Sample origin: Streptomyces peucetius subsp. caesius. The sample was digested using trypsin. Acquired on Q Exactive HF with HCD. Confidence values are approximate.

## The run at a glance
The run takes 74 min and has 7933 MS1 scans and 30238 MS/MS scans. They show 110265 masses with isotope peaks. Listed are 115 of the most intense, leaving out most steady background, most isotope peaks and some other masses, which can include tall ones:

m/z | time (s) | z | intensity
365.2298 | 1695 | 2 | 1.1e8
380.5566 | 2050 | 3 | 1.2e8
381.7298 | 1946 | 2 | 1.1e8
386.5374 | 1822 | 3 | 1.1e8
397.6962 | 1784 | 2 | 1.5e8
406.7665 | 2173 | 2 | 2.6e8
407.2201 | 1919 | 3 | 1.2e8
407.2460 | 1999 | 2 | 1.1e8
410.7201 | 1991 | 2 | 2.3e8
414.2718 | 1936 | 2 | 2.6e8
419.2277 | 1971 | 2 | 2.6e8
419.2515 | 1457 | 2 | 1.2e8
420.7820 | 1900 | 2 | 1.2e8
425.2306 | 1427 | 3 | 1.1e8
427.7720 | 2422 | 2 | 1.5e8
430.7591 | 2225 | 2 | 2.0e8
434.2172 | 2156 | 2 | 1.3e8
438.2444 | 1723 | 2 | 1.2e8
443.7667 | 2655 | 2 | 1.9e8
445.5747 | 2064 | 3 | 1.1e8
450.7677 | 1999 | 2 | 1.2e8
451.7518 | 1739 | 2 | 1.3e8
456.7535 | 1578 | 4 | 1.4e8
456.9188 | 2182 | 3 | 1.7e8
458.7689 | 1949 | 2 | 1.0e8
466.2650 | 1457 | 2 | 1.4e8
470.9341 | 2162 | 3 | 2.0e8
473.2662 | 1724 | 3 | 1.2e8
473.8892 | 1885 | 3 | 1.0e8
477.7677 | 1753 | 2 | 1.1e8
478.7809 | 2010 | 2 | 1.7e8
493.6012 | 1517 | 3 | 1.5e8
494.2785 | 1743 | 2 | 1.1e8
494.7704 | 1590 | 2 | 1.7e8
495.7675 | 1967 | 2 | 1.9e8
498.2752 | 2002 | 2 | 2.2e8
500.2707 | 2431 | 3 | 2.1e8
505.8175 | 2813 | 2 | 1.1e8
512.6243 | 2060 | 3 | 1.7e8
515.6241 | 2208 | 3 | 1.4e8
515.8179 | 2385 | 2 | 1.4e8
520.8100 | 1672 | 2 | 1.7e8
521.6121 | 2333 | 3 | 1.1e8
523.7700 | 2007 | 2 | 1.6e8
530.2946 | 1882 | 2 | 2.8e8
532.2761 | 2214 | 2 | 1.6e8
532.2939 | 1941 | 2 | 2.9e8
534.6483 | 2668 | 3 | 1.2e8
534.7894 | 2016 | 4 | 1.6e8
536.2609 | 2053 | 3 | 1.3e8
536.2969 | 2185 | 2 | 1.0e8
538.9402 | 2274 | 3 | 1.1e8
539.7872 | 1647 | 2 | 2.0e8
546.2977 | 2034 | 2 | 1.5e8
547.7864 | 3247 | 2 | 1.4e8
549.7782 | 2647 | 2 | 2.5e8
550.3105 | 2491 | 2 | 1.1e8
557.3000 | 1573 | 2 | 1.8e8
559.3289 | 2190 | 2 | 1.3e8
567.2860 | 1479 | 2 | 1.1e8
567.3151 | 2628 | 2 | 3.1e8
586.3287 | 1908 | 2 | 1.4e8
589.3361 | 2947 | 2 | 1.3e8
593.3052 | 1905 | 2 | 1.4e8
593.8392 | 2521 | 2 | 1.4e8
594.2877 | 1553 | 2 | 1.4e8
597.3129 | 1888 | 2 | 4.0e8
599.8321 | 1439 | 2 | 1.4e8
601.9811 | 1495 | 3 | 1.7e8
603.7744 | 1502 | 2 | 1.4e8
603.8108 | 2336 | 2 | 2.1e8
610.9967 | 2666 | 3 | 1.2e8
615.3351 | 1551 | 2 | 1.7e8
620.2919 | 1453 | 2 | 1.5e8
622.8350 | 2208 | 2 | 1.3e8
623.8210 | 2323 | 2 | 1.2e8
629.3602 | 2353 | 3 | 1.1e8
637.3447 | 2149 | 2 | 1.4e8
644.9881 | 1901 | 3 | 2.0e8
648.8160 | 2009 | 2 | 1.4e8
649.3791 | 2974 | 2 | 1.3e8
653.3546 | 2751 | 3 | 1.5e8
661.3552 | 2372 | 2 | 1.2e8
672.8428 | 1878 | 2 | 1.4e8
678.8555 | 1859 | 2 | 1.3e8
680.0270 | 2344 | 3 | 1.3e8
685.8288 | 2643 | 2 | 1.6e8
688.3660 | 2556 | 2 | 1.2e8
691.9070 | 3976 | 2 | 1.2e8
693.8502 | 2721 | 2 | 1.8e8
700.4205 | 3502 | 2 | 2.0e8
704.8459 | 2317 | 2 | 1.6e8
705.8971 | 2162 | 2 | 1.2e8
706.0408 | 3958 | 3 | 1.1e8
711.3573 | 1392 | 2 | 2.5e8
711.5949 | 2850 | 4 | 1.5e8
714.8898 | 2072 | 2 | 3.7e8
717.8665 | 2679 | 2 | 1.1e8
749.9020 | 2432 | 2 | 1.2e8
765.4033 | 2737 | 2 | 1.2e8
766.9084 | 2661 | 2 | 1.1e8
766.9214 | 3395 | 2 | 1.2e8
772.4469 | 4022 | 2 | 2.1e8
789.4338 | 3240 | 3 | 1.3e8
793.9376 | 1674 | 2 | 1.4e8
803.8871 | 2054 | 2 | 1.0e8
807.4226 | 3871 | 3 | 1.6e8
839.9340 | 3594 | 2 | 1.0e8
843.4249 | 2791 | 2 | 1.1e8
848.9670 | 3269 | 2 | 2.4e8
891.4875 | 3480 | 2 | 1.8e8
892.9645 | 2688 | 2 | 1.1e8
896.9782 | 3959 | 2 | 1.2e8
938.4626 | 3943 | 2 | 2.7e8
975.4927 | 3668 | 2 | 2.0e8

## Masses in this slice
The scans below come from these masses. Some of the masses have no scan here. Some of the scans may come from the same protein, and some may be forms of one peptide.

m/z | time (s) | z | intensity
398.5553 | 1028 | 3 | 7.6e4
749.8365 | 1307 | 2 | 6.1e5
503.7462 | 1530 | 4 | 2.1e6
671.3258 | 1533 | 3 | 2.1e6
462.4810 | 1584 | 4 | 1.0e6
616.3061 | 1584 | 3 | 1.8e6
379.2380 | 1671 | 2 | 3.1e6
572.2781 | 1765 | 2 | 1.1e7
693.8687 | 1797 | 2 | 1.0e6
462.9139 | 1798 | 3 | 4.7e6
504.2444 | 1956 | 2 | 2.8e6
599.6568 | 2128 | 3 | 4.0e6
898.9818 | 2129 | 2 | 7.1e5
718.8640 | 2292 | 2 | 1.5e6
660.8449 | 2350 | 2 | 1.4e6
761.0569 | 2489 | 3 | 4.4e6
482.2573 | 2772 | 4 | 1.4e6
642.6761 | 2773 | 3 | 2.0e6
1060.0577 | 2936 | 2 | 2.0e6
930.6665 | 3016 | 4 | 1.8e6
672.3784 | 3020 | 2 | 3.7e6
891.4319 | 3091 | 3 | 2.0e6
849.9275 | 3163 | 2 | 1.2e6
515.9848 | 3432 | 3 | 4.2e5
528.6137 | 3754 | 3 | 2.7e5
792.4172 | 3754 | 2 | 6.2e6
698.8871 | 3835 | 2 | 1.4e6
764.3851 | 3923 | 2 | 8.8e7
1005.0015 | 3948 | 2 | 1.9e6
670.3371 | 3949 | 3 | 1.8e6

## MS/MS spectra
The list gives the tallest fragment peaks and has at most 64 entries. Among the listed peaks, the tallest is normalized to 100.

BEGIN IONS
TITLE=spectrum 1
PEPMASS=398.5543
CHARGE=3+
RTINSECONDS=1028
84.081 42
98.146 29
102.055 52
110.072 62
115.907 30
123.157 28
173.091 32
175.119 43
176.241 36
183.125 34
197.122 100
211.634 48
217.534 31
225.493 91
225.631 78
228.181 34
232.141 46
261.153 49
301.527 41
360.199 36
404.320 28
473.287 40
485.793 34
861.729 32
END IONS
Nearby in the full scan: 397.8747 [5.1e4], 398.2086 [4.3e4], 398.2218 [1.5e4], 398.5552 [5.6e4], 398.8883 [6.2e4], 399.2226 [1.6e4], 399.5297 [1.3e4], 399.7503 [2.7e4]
Candidate: RVHGAAELQGR (almost certain, 99%)
Annotation:
* 197.122 = b3++
* 225.631 = b4++
* 110.072 = Imm-H
* 102.055 = Imm-E
* 261.153 = b5++
* 232.141 = y2+
* 175.119 = y1+
* 473.287 = y4+
* 360.199 = y3+
* 228.181 = a2+

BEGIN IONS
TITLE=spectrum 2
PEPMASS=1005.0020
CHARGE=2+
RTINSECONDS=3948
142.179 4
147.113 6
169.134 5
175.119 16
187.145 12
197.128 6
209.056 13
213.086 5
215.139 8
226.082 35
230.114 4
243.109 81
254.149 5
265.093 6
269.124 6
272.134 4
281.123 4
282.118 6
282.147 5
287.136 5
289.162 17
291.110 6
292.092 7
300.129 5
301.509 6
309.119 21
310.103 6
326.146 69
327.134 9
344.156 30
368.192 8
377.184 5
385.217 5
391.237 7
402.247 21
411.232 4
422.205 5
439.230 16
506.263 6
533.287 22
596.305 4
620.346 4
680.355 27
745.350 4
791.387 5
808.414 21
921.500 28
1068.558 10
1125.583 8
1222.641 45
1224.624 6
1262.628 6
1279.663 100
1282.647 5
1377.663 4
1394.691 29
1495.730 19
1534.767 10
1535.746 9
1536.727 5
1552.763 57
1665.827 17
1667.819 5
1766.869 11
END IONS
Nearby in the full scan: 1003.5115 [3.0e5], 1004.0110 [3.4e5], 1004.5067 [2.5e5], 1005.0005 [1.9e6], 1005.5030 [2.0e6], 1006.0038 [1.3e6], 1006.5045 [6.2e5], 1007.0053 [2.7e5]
Candidate: NQTLGTDGPGFLQFMLNR (almost certain, 99%)
Annotation:
* 1279.663 = y11+
* 243.109 = b2+
* 326.146 = b3-H2O+
* 1552.763 = y14+
* 1222.641 = y10+
* 226.082 = b2-NH3+
* 344.156 = b3+
* 1394.691 = y12+
* 921.500 = y7+
* 680.355 = y5+
* 533.287 = y4+
* 402.247 = y3+
* 808.414 = y6+
* 1495.730 = y13+
* 289.162 = y2+
* 439.230 = b4-H2O+
* 175.119 = y1+
* 187.145 = int(TL-CO)
* 1068.558 = y8+
* 327.134 = b3-NH3+
* 215.139 = int(TL)
* 1125.583 = y9+
* 1262.628 = y11-NH3+
* 197.128 = int(TL-H2O)
* 385.217 = y3-NH3+
* 791.387 = y6-NH3+
* 272.134 = y2-NH3+
* 230.114 = int(QT)
* 1377.663 = y12-NH3+

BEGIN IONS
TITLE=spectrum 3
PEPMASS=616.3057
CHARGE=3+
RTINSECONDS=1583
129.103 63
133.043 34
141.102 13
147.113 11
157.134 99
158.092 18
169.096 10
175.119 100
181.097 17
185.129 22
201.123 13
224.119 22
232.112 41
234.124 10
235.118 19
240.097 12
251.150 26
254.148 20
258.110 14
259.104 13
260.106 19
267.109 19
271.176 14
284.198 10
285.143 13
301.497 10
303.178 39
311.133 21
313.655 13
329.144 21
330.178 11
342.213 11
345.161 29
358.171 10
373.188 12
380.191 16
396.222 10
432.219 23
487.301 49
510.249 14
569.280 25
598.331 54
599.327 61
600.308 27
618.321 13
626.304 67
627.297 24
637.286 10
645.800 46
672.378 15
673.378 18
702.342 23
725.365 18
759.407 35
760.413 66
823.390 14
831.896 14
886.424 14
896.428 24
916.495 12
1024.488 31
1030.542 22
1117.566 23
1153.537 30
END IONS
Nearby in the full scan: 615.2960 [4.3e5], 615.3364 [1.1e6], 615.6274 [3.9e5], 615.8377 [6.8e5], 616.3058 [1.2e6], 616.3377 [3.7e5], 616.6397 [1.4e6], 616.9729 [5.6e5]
Candidate: ALC(+57.02)VLHEQGNVGHEQR (almost certain, 99%)
From: Sugar ABC transporter substrate-binding protein (OGH68_30680, A0ABY6IEG4)
Annotation:
* 175.119 = y1+
* 157.134 = a2+
* 626.304 = y5+
* 645.800 = y11++
* 232.112 = int(C(+57.02)V-CO)
* 303.178 = y2+
* 133.043 = Imm-C(cam)
* 1024.488 = y9+
* 1153.537 = y10+
* 345.161 = b3+
* 251.150 = int(LH)
* 569.280 = y4+
* 896.428 = y8+
* 702.342 = y12++
* 432.219 = y3+
* 185.129 = b2+
* 260.106 = int(C(+57.02)V)
* 267.109 = int(HE)
* 725.365 = y6+
* 158.092 = y1-NH3+
* 380.191 = int(LHE)
* 831.896 = y14++
* 823.390 = y14-NH3++
* 258.110 = int(EQ)
* 510.249 = int(C(+57.02)VLH)
* 285.143 = y4++
* 313.655 = y5++
* 373.188 = int(LC(+57.02)V)
* 240.097 = int(EQ-H2O)
* 637.286 = y11-NH3++

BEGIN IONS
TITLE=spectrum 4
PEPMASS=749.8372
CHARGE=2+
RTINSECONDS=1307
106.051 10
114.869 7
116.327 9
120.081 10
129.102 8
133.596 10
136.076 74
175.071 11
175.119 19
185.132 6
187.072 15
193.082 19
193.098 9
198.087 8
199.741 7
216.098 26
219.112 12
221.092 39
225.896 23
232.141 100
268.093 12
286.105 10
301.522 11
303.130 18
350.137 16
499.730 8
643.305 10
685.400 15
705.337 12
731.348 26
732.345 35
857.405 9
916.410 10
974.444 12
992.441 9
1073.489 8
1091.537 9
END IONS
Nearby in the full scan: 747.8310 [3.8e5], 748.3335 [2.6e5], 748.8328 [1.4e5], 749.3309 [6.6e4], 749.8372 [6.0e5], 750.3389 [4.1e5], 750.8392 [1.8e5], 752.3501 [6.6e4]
Candidate: no peptide assigned

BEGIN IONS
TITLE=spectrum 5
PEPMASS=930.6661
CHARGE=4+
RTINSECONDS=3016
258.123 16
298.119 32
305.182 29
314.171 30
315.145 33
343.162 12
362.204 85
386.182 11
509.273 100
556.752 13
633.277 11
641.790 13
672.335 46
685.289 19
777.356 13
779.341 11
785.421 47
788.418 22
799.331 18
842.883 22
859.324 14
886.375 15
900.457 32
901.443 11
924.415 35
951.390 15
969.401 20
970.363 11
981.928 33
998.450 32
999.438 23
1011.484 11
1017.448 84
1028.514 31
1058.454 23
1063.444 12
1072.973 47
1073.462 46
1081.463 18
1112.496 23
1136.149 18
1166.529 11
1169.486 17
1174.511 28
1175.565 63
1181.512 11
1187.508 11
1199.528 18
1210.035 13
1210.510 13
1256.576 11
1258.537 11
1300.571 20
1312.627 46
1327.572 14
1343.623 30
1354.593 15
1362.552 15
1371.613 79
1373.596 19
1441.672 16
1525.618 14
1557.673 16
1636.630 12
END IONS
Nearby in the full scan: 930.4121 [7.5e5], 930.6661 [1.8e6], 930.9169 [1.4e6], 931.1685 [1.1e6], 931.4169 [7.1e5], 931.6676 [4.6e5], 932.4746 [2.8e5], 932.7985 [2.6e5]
Candidate: IAEPDRSNDNSTAWQADYDQEHFQDLYFGTGK as its M+1 isotope (almost certain, 99%)
Annotation:
* 509.273 = y5+
* 362.204 = y4+
* 1017.448 = y17++
* 1371.613 = b13+
* 1175.565 = y10+
* 1072.973 = y18-NH3++
* 785.421 = y7+
* 1312.627 = y11+
* 672.335 = y6+
* 924.415 = y15++
* 981.928 = y16++
* 315.145 = int(WQ)
* 998.450 = b9+
* 1028.514 = y9+
* 314.171 = b3+
* 1343.623 = a13+
* 305.182 = y3+
* 1174.511 = y19++
* 1112.496 = b10+
* 842.883 = y14++
* 1300.571 = b12+
* 685.289 = int(PDRSND)
* 1199.528 = b11+
* 1081.463 = y18++
* 258.123 = int(AW)
* 1441.672 = y12+
* 1354.593 = b13-NH3+
* 1210.035 = y20++
* 641.790 = b12-H2O++
* 556.752 = b10++
* 1011.484 = y9-NH3+
* 386.182 = int(AWQ)
* 779.341 = b14++
* 1181.512 = b11-H2O+

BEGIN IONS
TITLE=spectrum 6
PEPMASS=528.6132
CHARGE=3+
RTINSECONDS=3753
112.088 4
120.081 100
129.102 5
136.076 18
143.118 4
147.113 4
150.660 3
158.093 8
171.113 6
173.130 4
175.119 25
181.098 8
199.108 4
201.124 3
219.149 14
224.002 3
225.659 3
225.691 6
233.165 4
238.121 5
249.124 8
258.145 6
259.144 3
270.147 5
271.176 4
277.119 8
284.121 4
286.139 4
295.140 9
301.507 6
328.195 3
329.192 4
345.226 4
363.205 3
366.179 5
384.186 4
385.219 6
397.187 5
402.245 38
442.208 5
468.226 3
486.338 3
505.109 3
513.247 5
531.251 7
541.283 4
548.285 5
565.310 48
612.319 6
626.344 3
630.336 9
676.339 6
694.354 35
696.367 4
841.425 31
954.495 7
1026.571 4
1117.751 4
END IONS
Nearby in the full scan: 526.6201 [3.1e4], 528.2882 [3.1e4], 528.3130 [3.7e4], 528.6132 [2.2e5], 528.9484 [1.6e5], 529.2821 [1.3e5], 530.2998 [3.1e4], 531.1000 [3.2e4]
Candidate: VFGGPTALFEYGGLR (almost certain, 99%)
Annotation:
* 120.081 = Imm-F
* 565.310 = y5+
* 402.245 = y4+
* 694.354 = y6+
* 841.425 = y7+
* 175.119 = y1+
* 136.076 = Imm-Y
* 219.149 = a2+
* 630.336 = b7+
* 249.124 = int(FE-CO)
* 277.119 = int(FE)
* 158.093 = y1-NH3+
* 181.098 = int(PT-H2O)
* 954.495 = y8+
* 676.339 = y6-H2O+
* 612.319 = y11++
* 171.113 = int(GL)
* 385.219 = y4-NH3+
* 548.285 = y5-NH3+
* 270.147 = int(PTA)
* 345.226 = y3+
* 199.108 = int(PT)
* 143.118 = int(GL-CO)
* 271.176 = y2-NH3+
* 112.088 = Imm-R-NH3
* 541.283 = b6-H2O+
* 328.195 = y3-NH3+

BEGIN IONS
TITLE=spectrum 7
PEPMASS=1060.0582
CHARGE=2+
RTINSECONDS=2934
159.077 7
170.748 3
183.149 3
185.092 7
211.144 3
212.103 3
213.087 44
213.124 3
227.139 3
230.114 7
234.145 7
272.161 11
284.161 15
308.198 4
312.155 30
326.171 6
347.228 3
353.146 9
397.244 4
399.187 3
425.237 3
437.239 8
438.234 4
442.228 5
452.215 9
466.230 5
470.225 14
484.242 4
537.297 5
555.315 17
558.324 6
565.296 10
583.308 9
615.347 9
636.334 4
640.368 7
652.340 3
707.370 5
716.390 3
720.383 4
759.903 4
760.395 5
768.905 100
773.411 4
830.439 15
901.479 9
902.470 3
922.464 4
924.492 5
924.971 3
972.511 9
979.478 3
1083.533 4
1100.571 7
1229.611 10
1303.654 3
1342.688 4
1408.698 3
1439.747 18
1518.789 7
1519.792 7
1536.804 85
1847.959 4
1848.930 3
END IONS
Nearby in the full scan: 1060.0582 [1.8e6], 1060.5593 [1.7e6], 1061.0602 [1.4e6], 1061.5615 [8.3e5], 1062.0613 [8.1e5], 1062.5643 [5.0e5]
Candidate: SALPDVPPIEQAAGGTGPNLSK (almost certain, 99%)
Annotation:
* 768.905 = y16++
* 1536.804 = y16+
* 213.087 = int(PD)
* 312.155 = int(PDV)
* 1439.747 = y15+
* 555.315 = a6+
* 830.439 = y9+
* 272.161 = b3+
* 1229.611 = y13+
* 565.296 = b6-H2O+
* 901.479 = y10+
* 583.308 = b6+
* 972.511 = y11+
* 615.347 = y6+
* 437.239 = int(PPIE)
* 234.145 = y2+
* 1519.792 = y16-NH3+
* 185.092 = int(PD-CO)
* 159.077 = b2+
* 1518.789 = y16-H2O+
* 1100.571 = y12+
* 326.171 = int(LPD)
* 558.324 = y5+
* 466.230 = b5-H2O+
* 760.395 = y16-NH3++
* 924.492 = y19++
* 442.228 = int(IEQA)
* 1083.533 = y12-NH3+
* 308.198 = int(PPI)
* 1847.959 = y19+
* 484.242 = b5+
* 759.903 = y16-H2O++
* 773.411 = y8+
* 720.383 = y15++
* 1342.688 = y14+
* 636.334 = int(PPIEQA)
* 716.390 = y7+
* 347.228 = y3+
* 183.149 = int(LP-CO)
* 212.103 = int(PN)
* 211.144 = int(LP)
* 425.237 = int(LPDV)

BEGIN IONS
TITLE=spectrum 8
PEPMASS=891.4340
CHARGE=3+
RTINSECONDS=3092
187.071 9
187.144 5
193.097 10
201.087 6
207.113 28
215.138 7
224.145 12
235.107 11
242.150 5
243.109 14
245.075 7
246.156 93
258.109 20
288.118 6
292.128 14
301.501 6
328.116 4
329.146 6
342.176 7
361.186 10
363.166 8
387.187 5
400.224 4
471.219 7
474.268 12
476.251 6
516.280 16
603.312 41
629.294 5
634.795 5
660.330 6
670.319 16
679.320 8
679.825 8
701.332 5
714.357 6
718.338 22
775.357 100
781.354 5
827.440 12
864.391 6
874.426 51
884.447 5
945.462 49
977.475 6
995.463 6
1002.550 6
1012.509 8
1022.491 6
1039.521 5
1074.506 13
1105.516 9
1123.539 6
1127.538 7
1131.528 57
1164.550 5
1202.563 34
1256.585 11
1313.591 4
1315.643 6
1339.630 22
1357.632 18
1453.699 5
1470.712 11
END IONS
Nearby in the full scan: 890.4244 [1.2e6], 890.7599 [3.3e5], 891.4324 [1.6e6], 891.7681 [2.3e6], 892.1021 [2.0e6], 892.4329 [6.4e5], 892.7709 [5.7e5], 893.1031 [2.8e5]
Candidate: AYGALTHIGQDETIAGEAVGDELDAR (almost certain, 99%)
From: Sugar ABC transporter substrate-binding protein (OGH68_30680, A0ABY6IEG4)
Annotation:
* 775.357 = y7+
* 246.156 = y2+
* 1131.528 = y11+
* 874.426 = y8+
* 945.462 = y9+
* 603.312 = y5+
* 1202.563 = y12+
* 207.113 = a2+
* 718.338 = y6+
* 1339.630 = b13-H2O+
* 258.109 = int(AGE)
* 1357.632 = b13+
* 670.319 = b13-H2O++
* 292.128 = b3+
* 1074.506 = y10+
* 474.268 = y4+
* 827.440 = b8+
* 235.107 = b2+
* 1256.585 = b12+
* 1470.712 = b14+
* 361.186 = y3+
* 187.071 = int(GE)
* 363.166 = b4+
* 679.825 = b13++ isotope
* 1012.509 = b10+
* 679.320 = b13++
* 215.138 = int(LT)
* 1127.538 = b11+
* 245.075 = int(DE)
* 714.357 = b7+
* 329.146 = int(AGEA)
* 201.087 = int(EA)
* 1315.643 = y13+
* 476.251 = b5+
* 187.144 = int(LT-CO)
* 242.150 = int(GAL)
* 1453.699 = b14-NH3+
* 884.447 = b9+

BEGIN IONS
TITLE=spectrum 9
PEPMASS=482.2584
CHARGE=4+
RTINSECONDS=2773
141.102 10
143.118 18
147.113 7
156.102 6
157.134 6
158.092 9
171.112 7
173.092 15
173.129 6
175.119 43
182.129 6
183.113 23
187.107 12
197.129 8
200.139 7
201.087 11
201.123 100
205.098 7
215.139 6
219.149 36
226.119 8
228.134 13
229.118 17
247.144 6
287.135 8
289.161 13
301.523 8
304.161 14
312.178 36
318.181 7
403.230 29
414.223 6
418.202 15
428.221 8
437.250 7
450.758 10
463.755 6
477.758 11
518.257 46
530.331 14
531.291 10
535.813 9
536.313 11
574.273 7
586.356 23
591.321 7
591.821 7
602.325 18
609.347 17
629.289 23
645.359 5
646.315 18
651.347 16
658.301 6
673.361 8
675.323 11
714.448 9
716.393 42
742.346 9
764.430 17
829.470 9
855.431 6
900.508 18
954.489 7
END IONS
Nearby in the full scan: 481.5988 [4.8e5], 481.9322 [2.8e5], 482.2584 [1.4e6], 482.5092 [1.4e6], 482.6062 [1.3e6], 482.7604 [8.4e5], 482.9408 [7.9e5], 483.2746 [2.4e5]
Candidate: VKDFDHLVLNVQDVER (almost certain, 99%)
From: VOC family protein (OGH68_34795, A0ABY6IGI6)
Annotation:
* 518.257 = y4+
* 175.119 = y1+
* 403.230 = y3+
* 629.289 = y5-NH3+
* 646.315 = y5+
* 304.161 = y2+
* 477.758 = b8++
* 742.346 = b6+
* 158.092 = y1-NH3+
* 428.221 = b7++
* 287.135 = y2-NH3+
* 591.821 = b10++ isotope
* 591.321 = b10++
* 855.431 = b7+

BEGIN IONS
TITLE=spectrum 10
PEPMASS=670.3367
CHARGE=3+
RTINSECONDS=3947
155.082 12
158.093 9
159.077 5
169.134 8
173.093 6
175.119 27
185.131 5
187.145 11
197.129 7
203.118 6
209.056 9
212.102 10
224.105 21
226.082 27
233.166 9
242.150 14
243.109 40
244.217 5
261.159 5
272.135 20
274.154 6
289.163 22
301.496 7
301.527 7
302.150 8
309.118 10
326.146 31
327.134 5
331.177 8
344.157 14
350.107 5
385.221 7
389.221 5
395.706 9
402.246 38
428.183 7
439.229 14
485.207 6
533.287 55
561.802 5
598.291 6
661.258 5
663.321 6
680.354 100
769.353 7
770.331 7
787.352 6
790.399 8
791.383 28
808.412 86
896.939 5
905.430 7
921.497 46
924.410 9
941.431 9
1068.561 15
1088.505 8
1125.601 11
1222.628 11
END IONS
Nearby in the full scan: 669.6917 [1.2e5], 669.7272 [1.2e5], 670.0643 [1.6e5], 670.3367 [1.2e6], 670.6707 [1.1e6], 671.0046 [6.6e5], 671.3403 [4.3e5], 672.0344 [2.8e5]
Same neutral mass as scan 2, in a different charge state and at about the same time. Shared peaks include that scan's y3+, y4+, y5+, y6+, y7+, y8+, y9+ and y10+.
Candidate: NQTLGTDGPGFLQFMLNR (almost certain, 99%)
Annotation:
* 680.354 = y5+
* 808.412 = y6+
* 533.287 = y4+
* 921.497 = y7+
* 243.109 = b2+
* 402.246 = y3+
* 326.146 = b3-H2O+
* 791.383 = y6-NH3+
* 175.119 = y1+
* 226.082 = b2-NH3+
* 289.163 = y2+
* 272.135 = y2-NH3+
* 1068.561 = y8+
* 242.150 = int(LQ)
* 439.229 = b4-H2O+
* 344.157 = b3+
* 155.082 = int(GP)
* 1125.601 = y9+
* 1222.628 = y10+
* 212.102 = int(GPG)
* 233.166 = int(FL-CO)
* 924.410 = b10-NH3+
* 941.431 = b10+
* 158.093 = y1-NH3+
* 302.150 = int(PGF)
* 1088.505 = b11+
* 770.331 = b8-NH3+
* 769.353 = b8-H2O+
* 385.221 = y3-NH3+
* 598.291 = b6-NH3+
* 663.321 = y5-NH3+
* 787.352 = b8+
* 389.221 = int(FLQ)
* 327.134 = b3-NH3+
* 159.077 = int(GT)
* 261.159 = int(FL)

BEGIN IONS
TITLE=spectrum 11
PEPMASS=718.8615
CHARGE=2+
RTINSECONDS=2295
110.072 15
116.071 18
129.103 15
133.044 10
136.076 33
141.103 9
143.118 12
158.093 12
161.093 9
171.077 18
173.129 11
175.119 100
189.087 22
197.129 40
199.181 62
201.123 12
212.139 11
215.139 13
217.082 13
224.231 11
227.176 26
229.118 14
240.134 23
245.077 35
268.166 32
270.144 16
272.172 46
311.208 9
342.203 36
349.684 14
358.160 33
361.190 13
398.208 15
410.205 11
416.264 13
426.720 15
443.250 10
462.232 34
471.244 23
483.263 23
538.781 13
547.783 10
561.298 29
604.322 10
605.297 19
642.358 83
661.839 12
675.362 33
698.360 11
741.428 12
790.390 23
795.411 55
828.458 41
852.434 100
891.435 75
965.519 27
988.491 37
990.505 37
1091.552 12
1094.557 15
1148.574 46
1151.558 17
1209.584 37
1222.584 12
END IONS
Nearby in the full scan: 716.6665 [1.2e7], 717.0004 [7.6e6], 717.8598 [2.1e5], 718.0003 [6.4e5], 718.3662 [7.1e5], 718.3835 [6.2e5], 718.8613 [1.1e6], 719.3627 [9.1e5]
Candidate: LTAYC(+57.02)SVPEGIAR (highly likely, 90%)
Annotation:
* 175.119 = y1+
* 642.358 = y6+
* 828.458 = y8+
* 197.129 = b2-H2O+
* 988.491 = y9+
* 136.076 = Imm-Y
* 268.166 = b3-H2O+
* 1151.558 = y10+
* 416.264 = y4+
* 215.139 = b2+
* 158.093 = y1-NH3+
* 741.428 = y7+
* 1222.584 = y11+
* 133.044 = Imm-C(cam)

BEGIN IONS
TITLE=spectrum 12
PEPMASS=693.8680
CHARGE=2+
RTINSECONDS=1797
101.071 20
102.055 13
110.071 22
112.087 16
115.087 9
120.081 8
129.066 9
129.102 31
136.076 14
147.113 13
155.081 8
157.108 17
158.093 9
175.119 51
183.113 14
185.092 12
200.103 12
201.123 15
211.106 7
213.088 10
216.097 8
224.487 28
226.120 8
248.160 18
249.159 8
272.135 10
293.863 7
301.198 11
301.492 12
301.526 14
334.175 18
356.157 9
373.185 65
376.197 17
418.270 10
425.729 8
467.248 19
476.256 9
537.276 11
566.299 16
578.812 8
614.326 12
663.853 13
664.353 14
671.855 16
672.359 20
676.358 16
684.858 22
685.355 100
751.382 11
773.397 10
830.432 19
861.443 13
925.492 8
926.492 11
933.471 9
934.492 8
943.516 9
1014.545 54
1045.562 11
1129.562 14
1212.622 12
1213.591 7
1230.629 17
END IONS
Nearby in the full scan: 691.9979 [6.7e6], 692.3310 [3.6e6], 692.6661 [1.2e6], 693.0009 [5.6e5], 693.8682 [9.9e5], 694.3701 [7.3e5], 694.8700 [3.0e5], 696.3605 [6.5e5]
Candidate: RTDALGHVTFGGR (almost certain, 99%)
Annotation:
* 685.355 = prec-NH3++
* 373.185 = b3+
* 1014.545 = y10+
* 175.119 = y1+
* 110.071 = Imm-H
* 684.858 = prec-H2O++
* 830.432 = y8+
* 467.248 = b9-H2O++
* 157.108 = y1-H2O+
* 1230.629 = y12+
* 376.197 = b7++
* 112.087 = Imm-R-NH3
* 201.123 = int(VT)
* 1129.562 = y11+
* 183.113 = int(VT-H2O)
* 614.326 = b6+
* 1212.622 = b12+
* 537.276 = y5+
* 751.382 = b7+
* 926.492 = y9-NH3+
* 773.397 = y7+
* 272.135 = y3-NH3+
* 158.093 = y1-NH3+
* 943.516 = y9+
* 476.256 = b9++
* 356.157 = b3-NH3+
* 925.492 = y9-H2O+
* 934.492 = b9-NH3+
* 425.729 = b8++
* 120.081 = Imm-F
* 1213.591 = y12-NH3+

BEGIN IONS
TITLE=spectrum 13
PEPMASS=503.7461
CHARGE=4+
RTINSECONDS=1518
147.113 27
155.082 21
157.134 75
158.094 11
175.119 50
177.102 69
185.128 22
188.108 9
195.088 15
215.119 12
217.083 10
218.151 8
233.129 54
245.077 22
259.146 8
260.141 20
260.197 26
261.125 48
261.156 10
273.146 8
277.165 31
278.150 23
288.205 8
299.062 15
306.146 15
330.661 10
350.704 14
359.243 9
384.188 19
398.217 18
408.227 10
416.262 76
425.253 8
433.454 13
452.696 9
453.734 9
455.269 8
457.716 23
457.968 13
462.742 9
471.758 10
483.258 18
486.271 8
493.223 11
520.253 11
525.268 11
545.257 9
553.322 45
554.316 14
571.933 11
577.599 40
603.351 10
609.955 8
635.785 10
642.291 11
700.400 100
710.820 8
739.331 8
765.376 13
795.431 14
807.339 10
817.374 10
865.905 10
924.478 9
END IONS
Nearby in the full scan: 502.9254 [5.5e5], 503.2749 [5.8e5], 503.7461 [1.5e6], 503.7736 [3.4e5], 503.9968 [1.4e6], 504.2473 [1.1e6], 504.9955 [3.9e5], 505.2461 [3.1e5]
Candidate: ALPPGVGHDEDEGGQHGAIR (almost certain, 99%)
Annotation:
* 416.262 = y4+
* 157.134 = a2+
* 175.119 = y1+
* 553.322 = y5+
* 577.599 = y17+++
* 277.165 = y5++
* 457.716 = y18++++
* 185.128 = b2+
* 245.077 = int(DE)
* 155.082 = int(PG)
* 398.217 = y8++
* 195.088 = int(GH)
* 795.431 = y8+
* 457.968 = y18++++ isotope
* 433.454 = y17++++
* 520.253 = y10++
* 642.291 = y12++
* 493.223 = y14+++
* 158.094 = y1-NH3+
* 408.227 = int(PPGVG)
* 217.083 = int(DE-CO)
* 865.905 = y17++
* 817.374 = y16++
* 453.734 = y9-H2O++
* 462.742 = y9++
* 924.478 = y9+
* 545.257 = y16+++
* 359.243 = y3+
* 609.955 = y18+++
* 288.205 = y2+
* 739.331 = y14++
* 710.820 = y13++

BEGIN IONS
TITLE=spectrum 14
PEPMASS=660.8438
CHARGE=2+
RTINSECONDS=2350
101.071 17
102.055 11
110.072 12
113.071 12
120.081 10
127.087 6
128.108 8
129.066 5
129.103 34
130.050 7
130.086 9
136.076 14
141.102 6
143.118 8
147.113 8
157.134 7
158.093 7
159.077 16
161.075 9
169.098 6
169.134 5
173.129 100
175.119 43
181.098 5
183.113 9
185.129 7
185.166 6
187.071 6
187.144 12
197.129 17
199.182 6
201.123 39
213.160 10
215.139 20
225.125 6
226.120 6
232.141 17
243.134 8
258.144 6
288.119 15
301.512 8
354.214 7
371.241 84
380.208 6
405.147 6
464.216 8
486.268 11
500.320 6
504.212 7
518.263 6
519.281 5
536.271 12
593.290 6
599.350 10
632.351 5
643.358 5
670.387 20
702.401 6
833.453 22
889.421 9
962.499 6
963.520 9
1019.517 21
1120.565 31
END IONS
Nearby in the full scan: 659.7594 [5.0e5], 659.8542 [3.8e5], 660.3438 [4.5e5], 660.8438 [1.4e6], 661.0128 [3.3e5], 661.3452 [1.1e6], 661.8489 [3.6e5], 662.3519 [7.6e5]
Candidate: TVTGEYALDPVR (almost certain, 99%)
Annotation:
* 173.129 = a2+
* 371.241 = y3+
* 175.119 = y1+
* 201.123 = b2+
* 1120.565 = y10+
* 833.453 = y7+
* 1019.517 = y9+
* 670.387 = y6+
* 197.129 = int(PV)
* 159.077 = int(TG)
* 288.119 = int(TGE)
* 136.076 = Imm-Y
* 102.055 = Imm-E
* 486.268 = y4+
* 599.350 = y5+
* 183.113 = b2-H2O+
* 158.093 = y1-NH3+
* 157.134 = int(AL-CO)
* 185.129 = int(AL)
* 354.214 = y3-NH3+
* 962.499 = y8+
* 187.071 = int(GE)
* 258.144 = int(VTG)
* 169.134 = int(PV-CO)

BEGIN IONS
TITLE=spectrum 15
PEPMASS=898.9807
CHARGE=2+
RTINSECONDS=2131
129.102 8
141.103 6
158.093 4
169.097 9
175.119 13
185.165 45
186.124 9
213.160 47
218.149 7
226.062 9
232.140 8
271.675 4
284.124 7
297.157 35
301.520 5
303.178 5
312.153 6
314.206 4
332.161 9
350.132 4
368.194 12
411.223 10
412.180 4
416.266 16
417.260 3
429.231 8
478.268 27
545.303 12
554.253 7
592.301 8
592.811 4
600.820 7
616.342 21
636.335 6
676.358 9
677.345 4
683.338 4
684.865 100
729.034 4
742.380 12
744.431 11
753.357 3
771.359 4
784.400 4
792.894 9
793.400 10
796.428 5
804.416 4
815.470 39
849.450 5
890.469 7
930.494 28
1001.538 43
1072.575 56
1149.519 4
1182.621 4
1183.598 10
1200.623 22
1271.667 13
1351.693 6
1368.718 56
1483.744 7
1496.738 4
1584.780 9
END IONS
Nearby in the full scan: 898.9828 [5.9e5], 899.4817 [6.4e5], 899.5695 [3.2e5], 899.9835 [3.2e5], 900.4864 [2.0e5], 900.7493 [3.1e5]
Candidate: VLTDPAQAADAKAELAGR (almost certain, 99%)
Annotation:
* 684.865 = y14++
* 1072.575 = y11+
* 1368.718 = y14+
* 213.160 = b2+
* 185.165 = a2+
* 1001.538 = y10+
* 815.470 = y8+
* 297.157 = int(PAQ)
* 930.494 = y9+
* 1200.623 = y12+
* 616.342 = y6+
* 416.266 = y4+
* 1271.667 = y13+
* 175.119 = y1+
* 545.303 = y5+
* 742.380 = y15++
* 368.194 = int(PAQA)
* 744.431 = y7+
* 793.400 = y16++ isotope
* 411.223 = b4-H2O+
* 1183.598 = y12-NH3+
* 1584.780 = y16+
* 792.894 = y16++
* 169.097 = int(PA)
* 676.358 = y14-NH3++
* 232.140 = y2+
* 592.301 = y12-NH3++
* 429.231 = b4+
* 284.124 = int(DPA)
* 890.469 = prec-NH3++
* 1483.744 = y15+
* 600.820 = y12++
* 554.253 = int(PAQAAD)
* 636.335 = y13++
* 1351.693 = y14-NH3+
* 141.103 = int(PA-CO)
* 796.428 = b8+
* 849.450 = y17++
* 303.178 = y3+
* 158.093 = y1-NH3+
* 412.180 = int(DPAQ)
* 314.206 = b3+
* 784.400 = y16-NH3++
* 1182.621 = y12-H2O+

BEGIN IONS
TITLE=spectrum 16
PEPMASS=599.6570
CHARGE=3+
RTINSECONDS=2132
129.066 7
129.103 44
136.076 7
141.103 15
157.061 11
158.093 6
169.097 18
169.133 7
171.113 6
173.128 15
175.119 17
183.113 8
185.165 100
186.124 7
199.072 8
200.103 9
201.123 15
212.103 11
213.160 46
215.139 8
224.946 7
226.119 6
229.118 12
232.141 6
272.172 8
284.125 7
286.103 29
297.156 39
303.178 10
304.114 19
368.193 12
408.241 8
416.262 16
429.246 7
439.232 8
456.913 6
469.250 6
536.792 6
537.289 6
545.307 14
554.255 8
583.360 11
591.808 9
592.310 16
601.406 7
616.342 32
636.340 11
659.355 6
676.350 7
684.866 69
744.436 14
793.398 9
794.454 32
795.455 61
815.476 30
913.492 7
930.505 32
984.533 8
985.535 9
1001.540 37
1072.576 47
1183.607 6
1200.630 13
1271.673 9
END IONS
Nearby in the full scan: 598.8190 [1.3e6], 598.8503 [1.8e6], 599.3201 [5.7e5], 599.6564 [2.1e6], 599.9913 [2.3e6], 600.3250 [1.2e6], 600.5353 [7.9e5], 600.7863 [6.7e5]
The same neutral mass as scan 15, in a different charge state and at about the same time. Shared peaks include that scan's y8+, y9+, y10+, y11+, y12+, y13+, y13++ and y14++.
Candidate: VLTDPAQAADAKAELAGR (almost certain, 99%)
Annotation:
* 185.165 = a2+
* 684.866 = y14++
* 1072.576 = y11+
* 213.160 = b2+
* 297.156 = int(PAQ)
* 1001.540 = y10+
* 616.342 = y6+
* 930.505 = y9+
* 815.476 = y8+
* 169.097 = int(PA)
* 175.119 = y1+
* 416.262 = y4+
* 592.310 = y12-NH3++
* 141.103 = int(PA-CO)
* 744.436 = y7+
* 545.307 = y5+
* 1200.630 = y12+
* 368.193 = int(PAQA)
* 636.340 = y13++
* 303.178 = y3+
* 200.103 = int(AQ)
* 1271.673 = y13+
* 554.255 = int(PAQAAD)
* 439.232 = int(PAQAA)
* 408.241 = y8++
* 215.139 = int(LT)
* 129.066 = int(AG)
* 676.350 = y14-NH3++
* 284.125 = int(DPA)
* 537.289 = y11++ isotope
* 1183.607 = y12-NH3+
* 232.141 = y2+
* 536.792 = y11++
* 158.093 = y1-NH3+

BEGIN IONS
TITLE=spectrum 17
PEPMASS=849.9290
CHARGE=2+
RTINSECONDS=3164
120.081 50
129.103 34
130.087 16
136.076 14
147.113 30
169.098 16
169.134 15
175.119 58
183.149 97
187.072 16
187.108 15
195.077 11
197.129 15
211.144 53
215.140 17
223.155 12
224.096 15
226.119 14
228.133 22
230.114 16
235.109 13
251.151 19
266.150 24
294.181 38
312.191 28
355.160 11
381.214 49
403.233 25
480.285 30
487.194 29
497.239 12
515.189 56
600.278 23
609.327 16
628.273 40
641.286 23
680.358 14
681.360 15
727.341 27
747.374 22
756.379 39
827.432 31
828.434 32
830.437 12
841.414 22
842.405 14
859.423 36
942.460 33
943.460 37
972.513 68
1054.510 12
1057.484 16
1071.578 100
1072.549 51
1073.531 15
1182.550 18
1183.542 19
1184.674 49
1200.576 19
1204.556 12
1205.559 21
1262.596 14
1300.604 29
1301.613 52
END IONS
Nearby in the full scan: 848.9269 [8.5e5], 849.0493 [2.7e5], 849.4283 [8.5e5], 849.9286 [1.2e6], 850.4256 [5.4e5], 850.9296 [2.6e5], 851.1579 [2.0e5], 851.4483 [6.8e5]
Against scan 9, the neutral mass is about 227.16 Da lighter. The peaks in common include scan 9's y1+ and y3+. Moved by the same mass: scan 9's b6+ to 515.189 (b4+ here), b7+ to 628.273 (b5+ here).
Candidate: DFDHLVLNVQDVER (highly likely, 90%)
From: VOC family protein (OGH68_34795, A0ABY6IGI6)
Annotation:
* 1071.578 = y9+
* 972.513 = y8+
* 175.119 = y1+
* 515.189 = b4+
* 120.081 = Imm-F
* 1184.674 = y10+
* 628.273 = b5+
* 859.423 = y7+
* 487.194 = a4+
* 727.341 = b6+
* 403.233 = y3+
* 600.278 = a5+
* 841.414 = prec-NH3++
* 842.405 = y7-NH3+
* 235.109 = a2+

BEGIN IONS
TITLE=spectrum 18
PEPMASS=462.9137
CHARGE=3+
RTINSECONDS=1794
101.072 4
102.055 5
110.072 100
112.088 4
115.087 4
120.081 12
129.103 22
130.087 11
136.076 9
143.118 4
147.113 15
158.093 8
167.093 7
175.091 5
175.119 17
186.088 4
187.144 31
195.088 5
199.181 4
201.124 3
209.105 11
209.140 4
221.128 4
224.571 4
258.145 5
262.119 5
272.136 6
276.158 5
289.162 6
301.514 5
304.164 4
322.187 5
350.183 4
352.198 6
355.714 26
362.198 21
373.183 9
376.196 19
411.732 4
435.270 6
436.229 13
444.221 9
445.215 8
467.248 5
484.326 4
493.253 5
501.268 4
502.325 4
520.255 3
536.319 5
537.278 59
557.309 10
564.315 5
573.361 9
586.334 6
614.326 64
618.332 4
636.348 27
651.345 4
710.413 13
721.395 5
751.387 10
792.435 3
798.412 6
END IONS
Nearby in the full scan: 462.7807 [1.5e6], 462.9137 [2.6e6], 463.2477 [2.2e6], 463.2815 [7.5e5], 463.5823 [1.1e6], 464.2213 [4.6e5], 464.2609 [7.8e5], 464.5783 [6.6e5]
The same neutral mass as scan 12, at another charge and at about the same time. Shared peaks include that scan's b3+, b6+, b7+, b7++, y1+ and y5+.
Candidate: RTDALGHVTFGGR (almost certain, 99%)
Annotation:
* 110.072 = Imm-H
* 614.326 = b6+
* 537.278 = y5+
* 636.348 = y6+
* 376.196 = b7++
* 175.119 = y1+
* 436.229 = y4+
* 120.081 = Imm-F
* 557.309 = b5+
* 751.387 = b7+
* 444.221 = b4+
* 373.183 = b3+
* 158.093 = y1-NH3+
* 167.093 = int(GH-CO)
* 586.334 = a6+
* 272.136 = y3-NH3+
* 289.162 = y3+
* 195.088 = int(GH)
* 262.119 = int(FGG)
* 467.248 = b9-H2O++
* 618.332 = y6-H2O+
* 112.088 = Imm-R-NH3
* 520.255 = y5-NH3+
* 201.124 = int(VT)

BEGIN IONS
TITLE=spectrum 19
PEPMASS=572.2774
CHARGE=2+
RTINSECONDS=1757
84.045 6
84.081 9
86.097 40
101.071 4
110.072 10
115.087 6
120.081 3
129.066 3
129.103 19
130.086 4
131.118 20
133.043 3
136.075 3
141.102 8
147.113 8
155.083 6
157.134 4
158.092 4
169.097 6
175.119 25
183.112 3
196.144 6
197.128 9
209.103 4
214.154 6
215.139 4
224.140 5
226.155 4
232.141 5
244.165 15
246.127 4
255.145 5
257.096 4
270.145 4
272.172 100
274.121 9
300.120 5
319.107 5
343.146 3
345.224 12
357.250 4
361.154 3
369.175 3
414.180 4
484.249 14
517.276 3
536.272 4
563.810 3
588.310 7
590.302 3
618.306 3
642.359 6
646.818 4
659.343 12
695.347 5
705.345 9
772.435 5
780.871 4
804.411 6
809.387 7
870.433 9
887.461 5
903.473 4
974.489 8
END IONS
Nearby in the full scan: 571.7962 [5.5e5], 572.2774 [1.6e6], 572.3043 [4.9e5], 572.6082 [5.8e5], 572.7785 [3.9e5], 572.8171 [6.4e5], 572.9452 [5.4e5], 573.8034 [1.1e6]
Candidate: LC(+57.02)SAIDPDPR (almost certain, 99%)
Annotation:
* 272.172 = y2+
* 86.097 = Imm-L/I
* 175.119 = y1+
* 484.249 = y4+
* 274.121 = b2+
* 870.433 = y8+
* 255.145 = y2-NH3+
* 319.107 = int(C(+57.02)SA)
* 158.092 = y1-NH3+
* 414.180 = b4-H2O+
* 246.127 = a2+
* 343.146 = b3-H2O+
* 361.154 = b3+
* 133.043 = Imm-C(cam)

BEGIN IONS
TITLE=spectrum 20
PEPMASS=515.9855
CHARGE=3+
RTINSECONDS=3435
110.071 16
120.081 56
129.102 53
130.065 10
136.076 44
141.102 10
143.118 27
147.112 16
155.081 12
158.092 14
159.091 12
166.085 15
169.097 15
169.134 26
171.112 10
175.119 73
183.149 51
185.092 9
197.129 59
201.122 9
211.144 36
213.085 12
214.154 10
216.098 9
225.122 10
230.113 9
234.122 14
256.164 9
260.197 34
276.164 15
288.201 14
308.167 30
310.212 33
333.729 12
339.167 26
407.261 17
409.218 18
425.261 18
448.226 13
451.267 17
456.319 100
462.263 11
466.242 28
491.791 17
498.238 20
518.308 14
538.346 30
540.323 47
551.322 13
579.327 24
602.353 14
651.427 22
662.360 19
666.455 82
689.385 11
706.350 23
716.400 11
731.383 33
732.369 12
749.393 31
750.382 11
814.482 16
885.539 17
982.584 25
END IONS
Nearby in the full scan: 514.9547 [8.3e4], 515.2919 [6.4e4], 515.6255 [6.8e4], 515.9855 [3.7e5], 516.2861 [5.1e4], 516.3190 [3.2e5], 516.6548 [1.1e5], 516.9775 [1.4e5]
Candidate: (+57.02)-LHTGITSIPLPVLK (highly likely, 85%); alternatively LH(+57.02)TGITSIPLPVLK (less likely, 5%)
These differ only in where the modification sits.
Annotation under the best match:
* 456.319 = y4+
* 666.455 = y6+
* 129.102 = y1-H2O+
* 260.197 = y2+
* 310.212 = int(LPV)
* 749.393 = b7-H2O+
* 308.167 = b2+
* 466.242 = b4+
* 143.118 = a1+
* 579.327 = b5+
* 662.360 = b6-H2O+
* 409.218 = b3+
* 110.071 = Imm-H
* 147.112 = y1+
* 448.226 = b4-H2O+
* 333.729 = y6++
* 171.112 = b1+

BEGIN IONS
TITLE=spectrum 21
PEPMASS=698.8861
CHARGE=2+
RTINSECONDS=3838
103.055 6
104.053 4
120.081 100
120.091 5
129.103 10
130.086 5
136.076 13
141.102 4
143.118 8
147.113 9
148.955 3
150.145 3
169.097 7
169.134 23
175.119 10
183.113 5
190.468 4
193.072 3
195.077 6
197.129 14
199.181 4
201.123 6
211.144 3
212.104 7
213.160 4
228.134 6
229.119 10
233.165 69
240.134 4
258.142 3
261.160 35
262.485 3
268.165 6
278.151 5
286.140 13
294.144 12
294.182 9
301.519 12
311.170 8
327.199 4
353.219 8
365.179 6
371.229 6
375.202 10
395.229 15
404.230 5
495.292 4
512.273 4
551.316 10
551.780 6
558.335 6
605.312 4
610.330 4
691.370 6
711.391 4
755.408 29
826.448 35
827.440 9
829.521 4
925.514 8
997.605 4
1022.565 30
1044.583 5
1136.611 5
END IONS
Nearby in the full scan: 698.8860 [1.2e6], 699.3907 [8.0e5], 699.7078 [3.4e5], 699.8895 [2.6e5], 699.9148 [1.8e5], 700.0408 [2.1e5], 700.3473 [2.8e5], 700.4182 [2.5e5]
Candidate: FLNPVAGFGVTFK (almost certain, 99%)
Annotation:
* 120.081 = Imm-F
* 233.165 = a2+
* 826.448 = y8+
* 261.160 = b2+
* 1022.565 = y10+
* 755.408 = y7+
* 169.134 = int(PV-CO)
* 395.229 = y3+
* 197.129 = int(PV)
* 129.103 = y1-H2O+
* 375.202 = b3+
* 551.316 = y5+
* 294.182 = y2+
* 147.113 = y1+
* 311.170 = int(NPV)
* 925.514 = y9+
* 212.104 = int(NP)
* 268.165 = int(PVA)
* 201.123 = int(VT)
* 228.134 = int(LN)
* 1136.611 = y11+
* 183.113 = int(VT-H2O)
* 130.086 = y1-NH3+

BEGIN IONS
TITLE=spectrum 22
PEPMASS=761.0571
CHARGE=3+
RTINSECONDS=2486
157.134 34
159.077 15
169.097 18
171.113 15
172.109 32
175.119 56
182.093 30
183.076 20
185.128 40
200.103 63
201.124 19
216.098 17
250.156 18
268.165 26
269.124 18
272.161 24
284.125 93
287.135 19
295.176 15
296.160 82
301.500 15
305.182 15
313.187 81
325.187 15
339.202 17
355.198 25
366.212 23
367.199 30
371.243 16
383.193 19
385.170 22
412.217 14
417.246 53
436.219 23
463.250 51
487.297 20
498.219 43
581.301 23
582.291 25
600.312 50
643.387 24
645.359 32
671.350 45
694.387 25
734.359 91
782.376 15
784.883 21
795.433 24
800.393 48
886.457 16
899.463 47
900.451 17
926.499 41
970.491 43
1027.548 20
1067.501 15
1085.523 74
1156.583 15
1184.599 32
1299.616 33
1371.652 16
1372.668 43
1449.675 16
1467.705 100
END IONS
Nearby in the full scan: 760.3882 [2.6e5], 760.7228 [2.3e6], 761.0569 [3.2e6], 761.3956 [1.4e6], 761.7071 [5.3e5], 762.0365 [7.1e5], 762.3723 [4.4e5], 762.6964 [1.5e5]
Candidate: QALASAGLTPADVDAVEAHGTGTK as its M+1 isotope (almost certain, 99%)
Annotation:
* 1467.705 = y15+
* 284.125 = int(PAD)
* 734.359 = y15++
* 296.160 = b3-NH3+
* 313.187 = b3+
* 1085.523 = y11+
* 200.103 = b2+
* 463.250 = y5+
* 600.312 = y6+
* 800.393 = y8+
* 899.463 = y9+
* 671.350 = y7+
* 970.491 = y10+
* 498.219 = int(PADVD)
* 185.128 = int(AL)
* 157.134 = int(AL-CO)
* 1299.616 = y13+
* 1184.599 = y12+
* 172.109 = a2+
* 367.199 = b4-NH3+
* 182.093 = b2-H2O+
* 582.291 = b7-NH3+
* 694.387 = b8-H2O+
* 272.161 = int(LAS)
* 795.433 = b9-H2O+
* 366.212 = b4-H2O+
* 581.301 = b7-H2O+
* 385.170 = int(TPAD)
* 784.883 = y16++
* 183.076 = b2-NH3+
* 383.193 = int(PADV)
* 287.135 = int(ASAG)
* 169.097 = int(PA)
* 900.451 = b19-H2O++
* 216.098 = int(SAG)
* 159.077 = int(AS)
* 171.113 = int(GL)
* 782.376 = y8-H2O+
* 305.182 = y3+
* 295.176 = b3-H2O+
* 1067.501 = y11-H2O+

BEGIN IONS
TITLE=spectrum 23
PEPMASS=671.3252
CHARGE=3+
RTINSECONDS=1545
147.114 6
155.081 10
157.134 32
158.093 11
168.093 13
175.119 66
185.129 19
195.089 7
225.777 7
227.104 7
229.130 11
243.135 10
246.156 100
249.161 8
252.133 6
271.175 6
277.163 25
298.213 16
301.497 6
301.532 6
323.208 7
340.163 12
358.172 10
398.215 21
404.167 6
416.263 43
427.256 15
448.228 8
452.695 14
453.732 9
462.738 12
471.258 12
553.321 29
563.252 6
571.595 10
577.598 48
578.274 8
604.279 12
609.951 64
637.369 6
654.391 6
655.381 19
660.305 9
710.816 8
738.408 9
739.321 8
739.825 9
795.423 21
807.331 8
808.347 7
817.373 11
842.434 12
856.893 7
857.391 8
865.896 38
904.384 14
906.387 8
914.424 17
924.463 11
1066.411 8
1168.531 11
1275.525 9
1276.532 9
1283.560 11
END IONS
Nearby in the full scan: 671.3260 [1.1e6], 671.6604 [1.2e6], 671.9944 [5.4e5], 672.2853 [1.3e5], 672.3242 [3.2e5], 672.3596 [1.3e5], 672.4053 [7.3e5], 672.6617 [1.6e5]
The same neutral mass as scan 13, at another charge and at about the same time. Recurring here: that scan's y9+, y9++, y13++, y14++, y16++, y17++, y17+++ and y18+++.
Candidate: ALPPGVGHDEDEGGQHGAIR (almost certain, 99%)
Annotation:
* 175.119 = y1+
* 609.951 = y18+++
* 577.598 = y17+++
* 416.263 = y4+
* 865.896 = y17++
* 157.134 = a2+
* 553.321 = y5+
* 277.163 = y5++
* 795.423 = y8+
* 398.215 = y8++
* 185.129 = b2+
* 914.424 = y18++
* 462.738 = y9++
* 1283.560 = y12+
* 158.093 = y1-NH3+
* 817.373 = y16++
* 1168.531 = y11+
* 924.463 = y9+
* 155.081 = int(PG)
* 739.825 = y14++ isotope
* 738.408 = y7+
* 453.732 = y9-H2O++
* 710.816 = y13++
* 857.391 = y17-NH3++
* 448.228 = int(PGVGH)
* 739.321 = y14++
* 195.089 = int(GH)
* 856.893 = y17-H2O++
* 252.133 = int(PPG)
* 271.175 = y2-NH3+

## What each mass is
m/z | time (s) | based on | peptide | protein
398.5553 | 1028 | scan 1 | RVHGAAELQGR | -
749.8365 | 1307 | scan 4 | unassigned | -
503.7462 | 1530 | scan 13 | ALPPGVGHDEDEGGQHGAIR | -
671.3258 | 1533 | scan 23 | ALPPGVGHDEDEGGQHGAIR | -
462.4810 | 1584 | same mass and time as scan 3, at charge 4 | ALC(+57.02)VLHEQGNVGHEQR | Sugar ABC transporter substrate-binding protein (A0ABY6IEG4)
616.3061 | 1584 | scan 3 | ALC(+57.02)VLHEQGNVGHEQR | Sugar ABC transporter substrate-binding protein (A0ABY6IEG4)
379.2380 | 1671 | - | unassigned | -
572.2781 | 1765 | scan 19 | LC(+57.02)SAIDPDPR | -
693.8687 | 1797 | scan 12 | RTDALGHVTFGGR | -
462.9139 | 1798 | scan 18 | RTDALGHVTFGGR | -
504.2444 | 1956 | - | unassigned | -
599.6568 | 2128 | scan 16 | VLTDPAQAADAKAELAGR | -
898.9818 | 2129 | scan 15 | VLTDPAQAADAKAELAGR | -
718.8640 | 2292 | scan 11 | LTAYC(+57.02)SVPEGIAR | -
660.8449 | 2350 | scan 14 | TVTGEYALDPVR | -
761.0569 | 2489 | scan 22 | QALASAGLTPADVDAVEAHGTGTK as its M+1 isotope | -
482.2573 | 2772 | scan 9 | VKDFDHLVLNVQDVER | VOC family protein (A0ABY6IGI6)
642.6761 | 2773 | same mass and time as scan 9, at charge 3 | VKDFDHLVLNVQDVER | VOC family protein (A0ABY6IGI6)
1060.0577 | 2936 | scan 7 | SALPDVPPIEQAAGGTGPNLSK | -
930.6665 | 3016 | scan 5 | IAEPDRSNDNSTAWQADYDQEHFQDLYFGTGK as its M+1 isotope | -
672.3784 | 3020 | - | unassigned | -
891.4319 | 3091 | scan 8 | AYGALTHIGQDETIAGEAVGDELDAR | Sugar ABC transporter substrate-binding protein (A0ABY6IEG4)
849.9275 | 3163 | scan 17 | DFDHLVLNVQDVER | VOC family protein (A0ABY6IGI6)
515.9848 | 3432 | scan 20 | (+57.02)-LHTGITSIPLPVLK (site uncertain) | -
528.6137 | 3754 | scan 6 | VFGGPTALFEYGGLR | -
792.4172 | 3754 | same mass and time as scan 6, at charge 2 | VFGGPTALFEYGGLR | -
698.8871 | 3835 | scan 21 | FLNPVAGFGVTFK | -
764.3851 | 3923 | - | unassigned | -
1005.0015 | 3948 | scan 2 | NQTLGTDGPGFLQFMLNR | -
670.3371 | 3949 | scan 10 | NQTLGTDGPGFLQFMLNR | -

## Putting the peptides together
- Scans 3 and 8: 2 peptides of Sugar ABC transporter substrate-binding protein (OGH68_30680, A0ABY6IEG4). These scans cover residues 149-174 and 179-194 of its 337 residues.
- Scans 9 and 17: 2 peptides of VOC family protein (OGH68_34795, A0ABY6IGI6). These scans cover residues 3-18 of its 128 residues.